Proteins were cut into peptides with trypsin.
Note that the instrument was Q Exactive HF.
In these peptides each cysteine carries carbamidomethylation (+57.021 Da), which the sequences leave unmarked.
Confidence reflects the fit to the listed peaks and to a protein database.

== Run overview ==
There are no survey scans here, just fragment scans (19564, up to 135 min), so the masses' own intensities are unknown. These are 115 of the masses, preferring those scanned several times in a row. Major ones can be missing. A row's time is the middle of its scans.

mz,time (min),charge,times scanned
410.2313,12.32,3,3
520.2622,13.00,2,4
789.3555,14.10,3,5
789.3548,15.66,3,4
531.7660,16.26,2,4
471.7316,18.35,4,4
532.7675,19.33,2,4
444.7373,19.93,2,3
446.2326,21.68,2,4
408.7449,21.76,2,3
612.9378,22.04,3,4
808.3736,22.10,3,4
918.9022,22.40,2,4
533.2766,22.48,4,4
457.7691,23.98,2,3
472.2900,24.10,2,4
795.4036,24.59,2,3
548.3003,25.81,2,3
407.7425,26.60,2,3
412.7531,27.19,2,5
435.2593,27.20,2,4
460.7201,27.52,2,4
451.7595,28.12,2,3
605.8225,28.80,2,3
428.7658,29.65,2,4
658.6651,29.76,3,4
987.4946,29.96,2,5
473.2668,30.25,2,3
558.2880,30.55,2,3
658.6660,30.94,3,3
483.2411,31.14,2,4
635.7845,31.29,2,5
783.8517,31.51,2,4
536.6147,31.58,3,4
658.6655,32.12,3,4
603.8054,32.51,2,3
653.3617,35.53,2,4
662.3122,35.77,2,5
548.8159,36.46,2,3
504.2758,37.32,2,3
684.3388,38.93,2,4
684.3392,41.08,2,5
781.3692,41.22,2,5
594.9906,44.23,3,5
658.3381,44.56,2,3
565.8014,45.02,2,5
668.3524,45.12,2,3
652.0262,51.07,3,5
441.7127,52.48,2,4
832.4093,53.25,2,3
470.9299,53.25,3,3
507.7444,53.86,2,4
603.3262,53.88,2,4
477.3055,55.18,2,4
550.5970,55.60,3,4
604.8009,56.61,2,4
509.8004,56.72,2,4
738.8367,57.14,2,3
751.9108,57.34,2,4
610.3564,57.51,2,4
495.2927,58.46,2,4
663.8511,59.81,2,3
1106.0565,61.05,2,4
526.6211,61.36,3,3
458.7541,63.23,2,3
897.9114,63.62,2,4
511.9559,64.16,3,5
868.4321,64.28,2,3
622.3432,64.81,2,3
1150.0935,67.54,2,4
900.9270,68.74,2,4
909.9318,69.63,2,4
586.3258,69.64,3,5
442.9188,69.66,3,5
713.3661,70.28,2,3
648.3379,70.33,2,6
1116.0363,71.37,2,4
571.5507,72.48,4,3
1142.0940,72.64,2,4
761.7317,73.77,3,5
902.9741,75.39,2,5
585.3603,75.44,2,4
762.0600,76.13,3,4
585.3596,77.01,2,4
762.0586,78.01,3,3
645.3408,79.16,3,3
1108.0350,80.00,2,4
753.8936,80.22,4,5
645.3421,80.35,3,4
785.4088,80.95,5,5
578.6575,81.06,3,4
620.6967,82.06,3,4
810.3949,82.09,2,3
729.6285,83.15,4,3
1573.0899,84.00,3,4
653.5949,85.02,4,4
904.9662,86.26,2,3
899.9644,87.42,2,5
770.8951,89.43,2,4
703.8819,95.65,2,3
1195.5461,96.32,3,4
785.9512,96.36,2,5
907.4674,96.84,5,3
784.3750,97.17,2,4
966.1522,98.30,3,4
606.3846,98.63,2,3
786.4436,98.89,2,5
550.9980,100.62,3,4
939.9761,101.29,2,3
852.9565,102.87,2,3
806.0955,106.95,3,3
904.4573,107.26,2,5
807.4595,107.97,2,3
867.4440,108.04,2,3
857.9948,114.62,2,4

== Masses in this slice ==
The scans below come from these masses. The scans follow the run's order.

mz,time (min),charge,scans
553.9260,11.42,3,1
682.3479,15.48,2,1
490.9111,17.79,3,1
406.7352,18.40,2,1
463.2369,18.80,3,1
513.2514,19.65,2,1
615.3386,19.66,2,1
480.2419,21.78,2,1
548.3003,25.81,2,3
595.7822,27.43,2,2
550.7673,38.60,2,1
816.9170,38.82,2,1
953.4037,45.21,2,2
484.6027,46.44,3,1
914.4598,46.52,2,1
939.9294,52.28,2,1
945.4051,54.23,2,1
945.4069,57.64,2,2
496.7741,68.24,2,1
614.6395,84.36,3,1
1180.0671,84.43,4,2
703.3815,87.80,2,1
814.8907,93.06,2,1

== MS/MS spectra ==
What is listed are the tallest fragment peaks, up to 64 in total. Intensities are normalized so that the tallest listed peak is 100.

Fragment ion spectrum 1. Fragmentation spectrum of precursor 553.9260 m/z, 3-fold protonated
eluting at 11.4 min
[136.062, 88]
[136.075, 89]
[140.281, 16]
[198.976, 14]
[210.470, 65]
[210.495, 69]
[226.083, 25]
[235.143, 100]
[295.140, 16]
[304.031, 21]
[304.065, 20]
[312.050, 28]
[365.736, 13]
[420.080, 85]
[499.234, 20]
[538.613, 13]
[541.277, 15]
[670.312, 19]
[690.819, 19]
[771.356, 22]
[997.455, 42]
Matches:
1. YVQANSPETEAHADK: 0.90
Ion assignments: 136.075 = Y immonium, 235.143 = a2, 499.234 = y9++, 541.277 = y5, 670.312 = y6, 690.819 = b13-H2O++, 771.356 = y7, 997.455 = y9

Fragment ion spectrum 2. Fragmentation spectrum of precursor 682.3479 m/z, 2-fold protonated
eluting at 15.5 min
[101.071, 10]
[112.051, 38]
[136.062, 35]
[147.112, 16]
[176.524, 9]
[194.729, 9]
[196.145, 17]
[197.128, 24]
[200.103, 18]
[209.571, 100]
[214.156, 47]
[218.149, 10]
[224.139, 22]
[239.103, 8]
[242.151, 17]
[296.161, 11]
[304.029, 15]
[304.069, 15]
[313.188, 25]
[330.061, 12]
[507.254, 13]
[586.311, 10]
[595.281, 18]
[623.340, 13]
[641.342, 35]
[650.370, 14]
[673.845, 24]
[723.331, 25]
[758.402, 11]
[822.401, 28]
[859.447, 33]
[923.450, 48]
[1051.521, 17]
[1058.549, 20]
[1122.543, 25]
Matches:
1. QLAQTVQTM(+15.99)EAK: 0.99
Ion assignments: 101.071 = a1, 147.112 = y1, 200.103 = internal AQ, 214.156 = a2, 218.149 = y2, 224.139 = b2-H2O, 242.151 = b2, 296.161 = b3-NH3, 313.188 = b3, 595.281 = y5, 623.340 = b6-H2O, 673.845 = parent-NH3++, 723.331 = y6, 758.402 = y7-CH4SO, 822.401 = y7, 859.447 = y8-CH4SO, 923.450 = y8, 1051.521 = y9, 1058.549 = y10-CH4SO, 1122.543 = y10

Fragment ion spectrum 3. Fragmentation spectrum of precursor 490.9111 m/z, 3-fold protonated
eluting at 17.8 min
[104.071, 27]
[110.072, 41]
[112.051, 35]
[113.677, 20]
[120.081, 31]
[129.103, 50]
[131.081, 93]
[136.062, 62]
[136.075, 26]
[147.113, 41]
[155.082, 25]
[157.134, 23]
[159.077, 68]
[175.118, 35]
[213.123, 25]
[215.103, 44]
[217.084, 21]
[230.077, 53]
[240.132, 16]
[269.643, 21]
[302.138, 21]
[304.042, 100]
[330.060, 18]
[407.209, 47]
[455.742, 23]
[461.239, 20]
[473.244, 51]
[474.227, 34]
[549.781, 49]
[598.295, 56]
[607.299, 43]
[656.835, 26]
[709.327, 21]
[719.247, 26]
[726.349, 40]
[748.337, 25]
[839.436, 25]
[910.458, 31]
Matches:
1. SAVDTSALQHEGGAK: 0.99
Ion assignments: 110.072 = H immonium, 129.103 = y1-H2O, 131.081 = a2, 147.113 = y1, 159.077 = b2, 215.103 = internal VD, 217.084 = internal DT, 240.132 = b3-H2O, 455.742 = y9++, 461.239 = y5, 474.227 = b5, 549.781 = y11++, 598.295 = y6, 607.299 = y12++, 656.835 = y13++, 709.327 = y7-NH3, 726.349 = y7, 839.436 = y8, 910.458 = y9

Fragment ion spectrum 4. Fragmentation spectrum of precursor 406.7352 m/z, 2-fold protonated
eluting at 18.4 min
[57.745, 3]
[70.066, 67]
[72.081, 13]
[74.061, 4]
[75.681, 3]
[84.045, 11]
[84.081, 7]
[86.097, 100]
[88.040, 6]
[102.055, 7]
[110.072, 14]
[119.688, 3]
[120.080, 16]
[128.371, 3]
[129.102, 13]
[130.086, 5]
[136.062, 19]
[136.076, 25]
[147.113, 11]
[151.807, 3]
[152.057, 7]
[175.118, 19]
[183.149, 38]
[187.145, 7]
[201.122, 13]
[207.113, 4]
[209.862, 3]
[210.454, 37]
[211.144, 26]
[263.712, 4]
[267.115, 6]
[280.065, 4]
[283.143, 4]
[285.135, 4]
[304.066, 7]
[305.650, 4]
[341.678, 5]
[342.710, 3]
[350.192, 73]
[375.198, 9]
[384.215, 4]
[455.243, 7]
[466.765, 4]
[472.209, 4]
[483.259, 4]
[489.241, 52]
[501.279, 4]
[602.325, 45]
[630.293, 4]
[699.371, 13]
Matches:
1. LPLNAER: 0.95
Ion assignments: 70.066 = P immonium, 84.045 = E-H2O immonium, 86.097 = L/I immonium, 102.055 = E immonium, 175.118 = y1, 183.149 = a2, 211.144 = b2, 341.678 = y6-NH3++, 350.192 = y6++, 375.198 = y3, 472.209 = y4-NH3, 489.241 = y4, 602.325 = y5, 699.371 = y6

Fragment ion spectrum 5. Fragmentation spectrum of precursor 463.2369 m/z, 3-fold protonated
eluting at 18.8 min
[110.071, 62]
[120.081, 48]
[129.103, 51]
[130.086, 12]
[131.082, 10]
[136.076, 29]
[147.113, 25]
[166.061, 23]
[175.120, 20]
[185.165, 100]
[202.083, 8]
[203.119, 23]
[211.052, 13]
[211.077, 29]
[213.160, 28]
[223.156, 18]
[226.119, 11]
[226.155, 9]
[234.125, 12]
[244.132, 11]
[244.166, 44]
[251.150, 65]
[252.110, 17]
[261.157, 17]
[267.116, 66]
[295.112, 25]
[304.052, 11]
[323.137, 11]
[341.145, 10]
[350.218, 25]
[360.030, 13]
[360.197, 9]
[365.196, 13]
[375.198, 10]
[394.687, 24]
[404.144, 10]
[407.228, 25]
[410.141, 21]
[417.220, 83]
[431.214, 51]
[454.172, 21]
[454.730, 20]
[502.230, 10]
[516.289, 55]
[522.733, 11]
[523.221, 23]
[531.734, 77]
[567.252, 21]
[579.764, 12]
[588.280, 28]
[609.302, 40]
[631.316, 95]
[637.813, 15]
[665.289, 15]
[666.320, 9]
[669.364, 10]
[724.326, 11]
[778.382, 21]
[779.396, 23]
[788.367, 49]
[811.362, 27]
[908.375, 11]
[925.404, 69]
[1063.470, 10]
Matches:
1. IVLHNSDFSNNK: 0.99
Ion assignments: 110.071 = H immonium, 120.081 = F immonium, 129.103 = y1-H2O, 130.086 = y1-NH3, 131.082 = y2++, 147.113 = y1, 185.165 = a2, 213.160 = b2, 244.132 = y2-NH3, 261.157 = y2, 350.218 = internal VLH, 365.196 = internal LHN, 375.198 = y3, 454.172 = internal HNSD, 454.730 = b8-H2O++, 522.733 = y9-H2O++, 523.221 = y9-NH3++, 531.734 = y9++, 579.764 = y10-NH3++, 588.280 = y10++, 609.302 = y5, 637.813 = y11++, 724.326 = y6, 779.396 = b7, 811.362 = y7, 908.375 = y8-NH3, 925.404 = y8

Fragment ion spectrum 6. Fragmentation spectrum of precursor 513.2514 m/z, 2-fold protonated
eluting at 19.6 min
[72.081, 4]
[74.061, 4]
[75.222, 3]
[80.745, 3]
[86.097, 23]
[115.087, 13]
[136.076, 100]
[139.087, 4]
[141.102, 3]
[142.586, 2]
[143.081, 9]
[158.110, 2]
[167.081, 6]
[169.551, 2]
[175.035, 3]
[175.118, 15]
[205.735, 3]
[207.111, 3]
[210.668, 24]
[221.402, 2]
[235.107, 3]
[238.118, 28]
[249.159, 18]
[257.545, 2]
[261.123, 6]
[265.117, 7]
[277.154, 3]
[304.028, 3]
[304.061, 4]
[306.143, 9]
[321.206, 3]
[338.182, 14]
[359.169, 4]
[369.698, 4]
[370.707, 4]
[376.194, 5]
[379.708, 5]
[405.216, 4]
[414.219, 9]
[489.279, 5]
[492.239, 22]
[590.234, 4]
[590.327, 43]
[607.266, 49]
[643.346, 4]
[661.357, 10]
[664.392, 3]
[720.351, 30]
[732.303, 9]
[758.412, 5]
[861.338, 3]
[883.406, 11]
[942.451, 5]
Matches:
1. AAYLDTTDR: 0.90
Ion assignments: 74.061 = T immonium, 86.097 = L/I immonium, 115.087 = a2, 136.076 = Y immonium, 143.081 = b2, 175.118 = y1, 207.111 = internal AY-CO, 235.107 = internal AY, 249.159 = internal YL-CO, 277.154 = internal YL, 306.143 = b3, 492.239 = y4, 590.234 = y5-NH3, 607.266 = y5, 720.351 = y6, 883.406 = y7

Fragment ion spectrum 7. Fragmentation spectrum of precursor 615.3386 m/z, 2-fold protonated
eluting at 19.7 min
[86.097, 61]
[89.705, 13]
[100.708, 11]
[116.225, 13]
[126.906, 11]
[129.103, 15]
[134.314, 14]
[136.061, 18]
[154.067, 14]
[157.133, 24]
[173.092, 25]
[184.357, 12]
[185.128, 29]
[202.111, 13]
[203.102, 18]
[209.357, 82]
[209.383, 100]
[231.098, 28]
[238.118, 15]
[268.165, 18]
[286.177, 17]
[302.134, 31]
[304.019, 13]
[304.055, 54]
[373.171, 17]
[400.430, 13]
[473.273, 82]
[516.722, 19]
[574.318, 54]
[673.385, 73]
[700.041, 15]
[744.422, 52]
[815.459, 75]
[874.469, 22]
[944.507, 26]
Matches:
1. LATEAAVTPASAK: 0.99
Ion assignments: 86.097 = L/I immonium, 129.103 = y1-H2O, 157.133 = a2, 173.092 = internal AT, 185.128 = b2, 203.102 = internal TE-CO, 231.098 = internal TE, 268.165 = b3-H2O, 286.177 = b3, 302.134 = internal ATE, 373.171 = internal ATEA, 473.273 = y5, 574.318 = y6, 673.385 = y7, 744.422 = y8, 815.459 = y9, 944.507 = y10

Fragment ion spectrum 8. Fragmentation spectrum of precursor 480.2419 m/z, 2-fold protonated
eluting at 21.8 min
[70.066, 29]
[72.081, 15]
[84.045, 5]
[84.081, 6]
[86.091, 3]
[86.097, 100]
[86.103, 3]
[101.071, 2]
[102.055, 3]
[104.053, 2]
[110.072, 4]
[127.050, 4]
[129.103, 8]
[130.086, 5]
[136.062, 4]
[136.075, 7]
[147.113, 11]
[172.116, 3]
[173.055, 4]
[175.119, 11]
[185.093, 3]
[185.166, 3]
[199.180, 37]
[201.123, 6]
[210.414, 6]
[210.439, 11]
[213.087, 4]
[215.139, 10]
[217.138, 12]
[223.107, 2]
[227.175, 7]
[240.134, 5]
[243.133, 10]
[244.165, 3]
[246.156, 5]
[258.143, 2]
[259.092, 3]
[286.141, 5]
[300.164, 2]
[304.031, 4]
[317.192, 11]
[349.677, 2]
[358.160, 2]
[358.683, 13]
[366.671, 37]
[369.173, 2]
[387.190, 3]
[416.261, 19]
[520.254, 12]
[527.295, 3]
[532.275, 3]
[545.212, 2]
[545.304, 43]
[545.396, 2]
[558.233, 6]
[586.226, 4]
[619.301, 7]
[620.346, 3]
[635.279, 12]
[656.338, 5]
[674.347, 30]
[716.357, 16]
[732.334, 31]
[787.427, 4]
Matches:
1. GDLEEVAAR: 0.99
Ion assignments: 72.081 = V immonium, 84.045 = E-H2O immonium, 86.097 = L/I immonium, 102.055 = E immonium, 173.055 = b2, 175.119 = y1, 215.139 = internal LE-CO, 243.133 = internal LE, 246.156 = y2, 258.143 = a3, 259.092 = internal EE, 286.141 = b3, 300.164 = y3-NH3, 317.192 = y3, 358.160 = internal DLE, 416.261 = y4, 527.295 = y5-H2O, 545.304 = y5, 656.338 = y6-H2O, 674.347 = y6, 787.427 = y7

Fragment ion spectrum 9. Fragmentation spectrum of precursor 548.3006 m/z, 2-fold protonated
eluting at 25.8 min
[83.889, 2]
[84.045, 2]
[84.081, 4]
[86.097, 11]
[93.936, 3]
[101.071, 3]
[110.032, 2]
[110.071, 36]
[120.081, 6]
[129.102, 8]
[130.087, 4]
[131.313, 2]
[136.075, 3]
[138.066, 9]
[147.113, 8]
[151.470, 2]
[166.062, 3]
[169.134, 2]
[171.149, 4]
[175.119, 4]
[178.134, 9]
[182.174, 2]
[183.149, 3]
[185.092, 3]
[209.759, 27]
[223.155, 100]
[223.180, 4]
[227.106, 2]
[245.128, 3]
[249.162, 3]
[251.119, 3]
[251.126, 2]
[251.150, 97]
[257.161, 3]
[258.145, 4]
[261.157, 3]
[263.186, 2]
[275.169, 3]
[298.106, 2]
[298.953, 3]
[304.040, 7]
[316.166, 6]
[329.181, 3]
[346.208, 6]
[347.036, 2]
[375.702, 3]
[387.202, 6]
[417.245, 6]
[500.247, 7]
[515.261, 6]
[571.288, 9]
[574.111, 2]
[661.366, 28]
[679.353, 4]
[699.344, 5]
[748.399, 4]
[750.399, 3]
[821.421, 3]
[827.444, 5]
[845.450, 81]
Matches:
1. HLPSPFAAQK: 0.99
Ion assignments: 84.045 = Q-NH3 immonium, 84.081 = K-NH3 immonium, 86.097 = L/I immonium, 101.071 = Q immonium, 110.071 = H immonium, 120.081 = F immonium, 129.102 = y1-H2O, 130.087 = y1-NH3, 147.113 = y1, 185.092 = internal PS, 223.155 = a2, 245.128 = internal PF, 251.150 = b2, 257.161 = y2-H2O, 258.145 = y2-NH3, 275.169 = y2, 316.166 = internal PFA, 329.181 = y3-NH3, 346.208 = y3, 375.702 = b7++, 387.202 = internal PFAA, 417.245 = y4, 500.247 = internal PSPFA, 515.261 = internal PFAAQ, 571.288 = internal PSPFAA, 661.366 = y6, 679.353 = b6, 748.399 = y7, 750.399 = b7, 827.444 = y8-H2O, 845.450 = y8

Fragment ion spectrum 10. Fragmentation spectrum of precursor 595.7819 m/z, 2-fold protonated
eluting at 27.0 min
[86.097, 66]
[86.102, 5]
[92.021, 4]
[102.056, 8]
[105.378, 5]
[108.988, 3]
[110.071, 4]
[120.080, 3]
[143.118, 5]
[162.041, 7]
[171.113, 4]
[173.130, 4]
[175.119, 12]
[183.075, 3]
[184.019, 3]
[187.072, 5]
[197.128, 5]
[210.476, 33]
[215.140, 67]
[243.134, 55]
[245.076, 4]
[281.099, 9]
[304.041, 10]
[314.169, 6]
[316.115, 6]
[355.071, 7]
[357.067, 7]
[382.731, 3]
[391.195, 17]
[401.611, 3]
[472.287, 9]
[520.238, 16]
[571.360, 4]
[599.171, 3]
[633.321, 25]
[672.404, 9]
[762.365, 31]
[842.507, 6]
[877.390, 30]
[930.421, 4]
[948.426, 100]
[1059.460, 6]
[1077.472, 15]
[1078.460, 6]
Matches:
1. LEADELESER: 0.99
Ion assignments: 86.097 = L/I immonium, 102.056 = E immonium, 175.119 = y1, 187.072 = internal AD, 215.140 = a2, 243.134 = b2, 245.076 = internal DE, 314.169 = b3, 316.115 = internal EAD, 391.195 = y3, 520.238 = y4, 633.321 = y5, 762.365 = y6, 877.390 = y7, 930.421 = y8-H2O, 948.426 = y8, 1059.460 = y9-H2O, 1077.472 = y9

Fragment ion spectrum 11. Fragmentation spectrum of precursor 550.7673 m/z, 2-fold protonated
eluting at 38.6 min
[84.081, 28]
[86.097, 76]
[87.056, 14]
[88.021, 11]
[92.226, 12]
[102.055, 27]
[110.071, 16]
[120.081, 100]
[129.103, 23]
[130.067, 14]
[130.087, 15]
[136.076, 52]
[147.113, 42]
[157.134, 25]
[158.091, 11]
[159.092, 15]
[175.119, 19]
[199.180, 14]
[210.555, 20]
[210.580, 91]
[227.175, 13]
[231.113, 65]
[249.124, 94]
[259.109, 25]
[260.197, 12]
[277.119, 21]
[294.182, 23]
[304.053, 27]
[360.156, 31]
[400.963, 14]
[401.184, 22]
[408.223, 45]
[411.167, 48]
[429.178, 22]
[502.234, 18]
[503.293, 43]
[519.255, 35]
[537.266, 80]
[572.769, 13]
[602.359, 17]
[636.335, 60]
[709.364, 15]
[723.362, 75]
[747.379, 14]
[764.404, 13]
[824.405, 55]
Matches:
1. EFTSVENFK: 0.99
Ion assignments: 84.081 = K-NH3 immonium, 87.056 = N immonium, 102.055 = a1, 120.081 = F immonium, 129.103 = y1-H2O, 130.087 = y1-NH3, 147.113 = y1, 249.124 = a2, 259.109 = b2-H2O, 277.119 = b2, 294.182 = y2, 360.156 = b3-H2O, 408.223 = y3, 519.255 = y4-H2O, 537.266 = y4, 636.335 = y5, 723.362 = y6, 824.405 = y7

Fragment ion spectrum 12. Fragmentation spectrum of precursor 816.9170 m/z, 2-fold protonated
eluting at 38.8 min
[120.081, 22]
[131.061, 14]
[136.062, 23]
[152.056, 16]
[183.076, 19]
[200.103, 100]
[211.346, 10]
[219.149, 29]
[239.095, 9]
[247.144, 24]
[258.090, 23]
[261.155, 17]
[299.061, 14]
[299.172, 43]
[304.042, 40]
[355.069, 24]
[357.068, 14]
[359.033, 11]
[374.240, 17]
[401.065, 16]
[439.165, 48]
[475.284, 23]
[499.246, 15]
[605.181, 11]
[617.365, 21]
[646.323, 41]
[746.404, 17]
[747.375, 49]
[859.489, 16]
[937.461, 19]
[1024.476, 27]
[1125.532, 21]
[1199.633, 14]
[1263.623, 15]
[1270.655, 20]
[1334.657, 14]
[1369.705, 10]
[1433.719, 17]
Matches:
1. AQVAEQM(+15.99)LEAATLNK: 0.99
Ion assignments: 183.076 = b2-NH3, 200.103 = b2, 261.155 = y2, 299.172 = b3, 374.240 = y3, 475.284 = y4, 499.246 = b5, 617.365 = y6, 746.404 = y7, 859.489 = y8, 1199.633 = y11-CH4SO, 1263.623 = y11, 1270.655 = y12-CH4SO, 1334.657 = y12, 1433.719 = y13

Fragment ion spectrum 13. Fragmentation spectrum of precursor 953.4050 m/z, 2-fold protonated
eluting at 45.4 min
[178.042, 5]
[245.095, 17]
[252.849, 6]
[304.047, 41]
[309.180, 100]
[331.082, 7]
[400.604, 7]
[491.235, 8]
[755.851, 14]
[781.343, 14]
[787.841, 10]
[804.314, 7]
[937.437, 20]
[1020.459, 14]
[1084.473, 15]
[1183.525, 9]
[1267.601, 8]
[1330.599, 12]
Matches:
1. DDTPM(+15.99)FVM(+15.99)GVNNDQYK: 0.90
Ion assignments: 755.851 = y13-CH4SO++, 781.343 = y6, 787.841 = y13++, 804.314 = b7-H2O, 937.437 = y8, 1084.473 = y9, 1183.525 = y10, 1330.599 = y11

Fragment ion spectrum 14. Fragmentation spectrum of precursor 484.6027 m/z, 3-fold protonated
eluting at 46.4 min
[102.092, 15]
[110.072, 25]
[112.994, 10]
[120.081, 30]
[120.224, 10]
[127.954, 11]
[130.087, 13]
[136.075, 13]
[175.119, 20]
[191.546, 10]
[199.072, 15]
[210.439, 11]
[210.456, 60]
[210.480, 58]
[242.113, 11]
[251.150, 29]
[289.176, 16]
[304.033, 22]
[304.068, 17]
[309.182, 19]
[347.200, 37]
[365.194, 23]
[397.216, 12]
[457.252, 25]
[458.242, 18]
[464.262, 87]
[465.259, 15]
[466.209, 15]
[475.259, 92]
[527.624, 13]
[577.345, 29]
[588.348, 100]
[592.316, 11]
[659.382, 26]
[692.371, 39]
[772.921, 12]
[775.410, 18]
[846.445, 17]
Matches:
1. HLNVLDTAIQTAR: 0.99
Ion assignments: 110.072 = H immonium, 175.119 = y1, 251.150 = b2, 289.176 = b5++, 347.200 = y3, 365.194 = b3, 397.216 = b7++, 457.252 = y4-H2O, 464.262 = b4, 475.259 = y4, 577.345 = b5, 588.348 = y5, 659.382 = y6, 692.371 = b6, 775.410 = b7-H2O, 846.445 = b8-H2O

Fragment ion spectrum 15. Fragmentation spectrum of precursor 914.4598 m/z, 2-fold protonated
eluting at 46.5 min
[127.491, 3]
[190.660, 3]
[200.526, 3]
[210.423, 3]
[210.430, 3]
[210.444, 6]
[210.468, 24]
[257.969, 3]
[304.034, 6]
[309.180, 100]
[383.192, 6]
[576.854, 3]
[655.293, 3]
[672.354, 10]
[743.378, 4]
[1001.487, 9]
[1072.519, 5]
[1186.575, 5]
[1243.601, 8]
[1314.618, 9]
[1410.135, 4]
Matches:
1. IDLTAAGNAGSNAPLDAEK: 0.90
Ion assignments: 672.354 = y6, 1001.487 = y10, 1072.519 = y11, 1186.575 = y12, 1243.601 = y13, 1314.618 = y14

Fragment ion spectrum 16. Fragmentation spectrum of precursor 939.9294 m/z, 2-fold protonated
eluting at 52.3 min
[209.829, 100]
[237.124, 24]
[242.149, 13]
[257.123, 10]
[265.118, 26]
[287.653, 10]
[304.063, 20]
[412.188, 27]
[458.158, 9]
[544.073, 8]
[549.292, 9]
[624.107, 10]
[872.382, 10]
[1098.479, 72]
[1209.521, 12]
Matches:
1. TYFLQQPEYCAETTK: 0.90
Ion assignments: 237.124 = a2, 242.149 = internal LQ, 257.123 = internal QQ, 265.118 = b2, 412.188 = b3, 549.292 = y5, 872.382 = y7, 1098.479 = y9, 1209.521 = y10-NH3

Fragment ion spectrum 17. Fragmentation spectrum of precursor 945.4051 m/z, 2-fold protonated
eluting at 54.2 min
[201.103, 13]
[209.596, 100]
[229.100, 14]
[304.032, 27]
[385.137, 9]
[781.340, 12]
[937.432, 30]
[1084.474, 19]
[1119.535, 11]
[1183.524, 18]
Compared with scan 13, the neutral mass is about 16.00 Da lighter. Shared peaks include scan 13's y6, y8, y9 and y10.
Matches:
1. DDTPMFVM(+15.99)GVNNDQYK: 0.90
Ion assignments: 781.340 = y6, 937.432 = y8, 1084.474 = y9, 1183.524 = y10

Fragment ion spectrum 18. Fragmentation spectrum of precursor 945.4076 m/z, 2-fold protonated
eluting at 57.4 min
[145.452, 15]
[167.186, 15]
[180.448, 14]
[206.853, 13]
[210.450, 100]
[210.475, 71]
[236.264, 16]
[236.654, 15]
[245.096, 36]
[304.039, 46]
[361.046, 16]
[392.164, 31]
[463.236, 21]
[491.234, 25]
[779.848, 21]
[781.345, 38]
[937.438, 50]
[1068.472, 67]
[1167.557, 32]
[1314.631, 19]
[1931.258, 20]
Compared with scan 13, the neutral mass is about 15.99 Da lighter. The peaks in common include scan 13's y6 and y8. Moved by the same mass, divided by the ion's charge: scan 13's y9 to 1068.472, y11 to 1314.631, y13++ to 779.848.
Matches:
1. DDTPM(+15.99)FVMGVNNDQYK: 0.90
Ion assignments: 392.164 = internal PM(+15.99)F, 491.234 = internal PM(+15.99)FV, 779.848 = y13++, 781.345 = y6, 937.438 = y8, 1068.472 = y9, 1167.557 = y10, 1314.631 = y11

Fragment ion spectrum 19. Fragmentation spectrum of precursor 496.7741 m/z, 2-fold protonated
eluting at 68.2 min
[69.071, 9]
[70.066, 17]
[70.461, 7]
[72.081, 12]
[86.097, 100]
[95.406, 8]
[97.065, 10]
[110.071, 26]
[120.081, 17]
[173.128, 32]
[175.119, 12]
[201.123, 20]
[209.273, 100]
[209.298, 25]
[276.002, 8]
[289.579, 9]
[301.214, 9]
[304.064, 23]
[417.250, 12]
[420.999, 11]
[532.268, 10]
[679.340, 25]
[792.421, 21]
Matches:
1. SLLFDELR: 0.99
Ion assignments: 86.097 = L/I immonium, 120.081 = F immonium, 173.128 = a2, 175.119 = y1, 201.123 = b2, 417.250 = y3, 532.268 = y4, 679.340 = y5, 792.421 = y6

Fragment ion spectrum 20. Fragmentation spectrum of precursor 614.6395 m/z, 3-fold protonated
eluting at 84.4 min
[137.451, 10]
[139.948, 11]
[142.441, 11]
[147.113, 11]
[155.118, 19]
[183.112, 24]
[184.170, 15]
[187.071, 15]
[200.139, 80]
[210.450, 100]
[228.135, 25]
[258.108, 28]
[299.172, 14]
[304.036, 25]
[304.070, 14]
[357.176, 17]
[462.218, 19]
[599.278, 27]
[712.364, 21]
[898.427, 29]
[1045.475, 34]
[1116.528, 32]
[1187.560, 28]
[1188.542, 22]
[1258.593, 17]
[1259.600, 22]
Matches:
1. NLAGEVAAAFADIHGEEK: 0.99
Ion assignments: 147.113 = y1, 187.071 = internal GE, 200.139 = a2, 228.135 = b2, 258.108 = internal AGE, 299.172 = b3, 357.176 = internal AGEV, 462.218 = y4, 599.278 = y5, 712.364 = y6, 898.427 = y8, 1045.475 = y9, 1116.528 = y10, 1187.560 = y11, 1258.593 = y12, 1259.600 = y12 iso1

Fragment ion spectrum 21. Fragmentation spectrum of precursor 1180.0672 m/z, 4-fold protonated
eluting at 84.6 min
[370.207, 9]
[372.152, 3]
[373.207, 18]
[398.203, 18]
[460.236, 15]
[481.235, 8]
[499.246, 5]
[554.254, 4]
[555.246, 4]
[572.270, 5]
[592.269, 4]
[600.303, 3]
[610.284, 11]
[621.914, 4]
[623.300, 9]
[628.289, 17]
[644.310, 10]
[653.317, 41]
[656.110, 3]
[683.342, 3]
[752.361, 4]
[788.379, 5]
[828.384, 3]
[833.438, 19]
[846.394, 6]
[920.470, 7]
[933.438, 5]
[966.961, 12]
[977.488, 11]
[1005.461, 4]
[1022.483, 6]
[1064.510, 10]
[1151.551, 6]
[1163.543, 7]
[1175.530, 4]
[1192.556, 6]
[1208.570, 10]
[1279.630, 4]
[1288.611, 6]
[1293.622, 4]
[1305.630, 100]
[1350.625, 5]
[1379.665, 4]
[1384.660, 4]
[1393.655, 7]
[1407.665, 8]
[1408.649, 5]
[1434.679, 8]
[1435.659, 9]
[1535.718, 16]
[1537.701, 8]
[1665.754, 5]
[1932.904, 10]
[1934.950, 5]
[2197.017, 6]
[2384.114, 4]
Matches:
1. FEPWSKLVPQFEFDPEMPLQACLVHTSETIRVCYFMER: 0.60
Ion assignments: 610.284 = y14+++, 752.361 = y11++, 846.394 = y13++, 1305.630 = y21++, 1435.659 = y23++

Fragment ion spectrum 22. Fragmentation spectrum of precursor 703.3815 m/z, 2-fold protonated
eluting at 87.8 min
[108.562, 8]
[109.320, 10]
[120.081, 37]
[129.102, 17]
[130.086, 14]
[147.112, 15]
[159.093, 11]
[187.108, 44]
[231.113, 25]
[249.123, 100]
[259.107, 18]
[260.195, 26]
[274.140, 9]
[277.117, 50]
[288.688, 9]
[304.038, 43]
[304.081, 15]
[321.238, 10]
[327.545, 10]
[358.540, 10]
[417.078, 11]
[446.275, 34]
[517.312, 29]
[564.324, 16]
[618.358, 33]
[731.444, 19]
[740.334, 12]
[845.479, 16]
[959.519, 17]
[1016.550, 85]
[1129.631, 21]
Matches:
1. EFIGNNLTAWLK: 0.90
Ion assignments: 120.081 = F immonium, 129.102 = y1-H2O, 130.086 = y1-NH3, 147.112 = y1, 159.093 = W immonium, 249.123 = a2, 259.107 = b2-H2O, 260.195 = y2, 277.117 = b2, 446.275 = y3, 517.312 = y4, 618.358 = y5, 731.444 = y6, 845.479 = y7, 959.519 = y8, 1016.550 = y9, 1129.631 = y10

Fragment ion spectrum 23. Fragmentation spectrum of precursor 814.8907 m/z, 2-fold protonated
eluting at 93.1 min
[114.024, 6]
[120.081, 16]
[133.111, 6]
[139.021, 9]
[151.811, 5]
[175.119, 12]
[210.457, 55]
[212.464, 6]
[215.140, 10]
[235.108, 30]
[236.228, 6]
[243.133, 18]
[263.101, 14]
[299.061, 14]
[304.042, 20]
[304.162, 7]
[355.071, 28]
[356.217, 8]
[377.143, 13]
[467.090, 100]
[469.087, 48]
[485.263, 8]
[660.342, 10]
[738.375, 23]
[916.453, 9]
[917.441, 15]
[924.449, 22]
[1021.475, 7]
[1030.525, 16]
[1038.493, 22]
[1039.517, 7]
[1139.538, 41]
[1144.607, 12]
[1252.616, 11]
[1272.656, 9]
Matches:
1. DFNLTNWSYALER: 0.99
Ion assignments: 120.081 = F immonium, 175.119 = y1, 235.108 = a2, 263.101 = b2, 304.162 = y2, 377.143 = b3, 738.375 = y6, 924.449 = y7, 1021.475 = y8-NH3, 1038.493 = y8, 1139.538 = y9, 1252.616 = y10

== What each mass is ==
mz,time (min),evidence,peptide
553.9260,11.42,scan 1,YVQANSPETEAHADK
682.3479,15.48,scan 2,QLAQTVQTM(+15.99)EAK
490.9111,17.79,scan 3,SAVDTSALQHEGGAK
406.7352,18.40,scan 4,LPLNAER
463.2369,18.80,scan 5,IVLHNSDFSNNK
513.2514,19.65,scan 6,AAYLDTTDR
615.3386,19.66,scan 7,LATEAAVTPASAK
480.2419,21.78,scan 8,GDLEEVAAR
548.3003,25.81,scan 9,HLPSPFAAQK
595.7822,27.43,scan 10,LEADELESER
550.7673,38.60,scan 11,EFTSVENFK
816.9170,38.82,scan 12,AQVAEQM(+15.99)LEAATLNK
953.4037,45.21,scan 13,DDTPM(+15.99)FVM(+15.99)GVNNDQYK
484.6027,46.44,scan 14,HLNVLDTAIQTAR
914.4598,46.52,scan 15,IDLTAAGNAGSNAPLDAEK
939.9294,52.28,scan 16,TYFLQQPEYCAETTK
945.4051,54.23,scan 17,DDTPMFVM(+15.99)GVNNDQYK
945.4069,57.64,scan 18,DDTPM(+15.99)FVMGVNNDQYK
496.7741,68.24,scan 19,SLLFDELR
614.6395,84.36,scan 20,NLAGEVAAAFADIHGEEK
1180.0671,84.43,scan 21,FEPWSKLVPQFEFDPEMPLQACLVHTSETIRVCYFMER (uncertain)
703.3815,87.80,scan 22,EFIGNNLTAWLK
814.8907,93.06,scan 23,DFNLTNWSYALER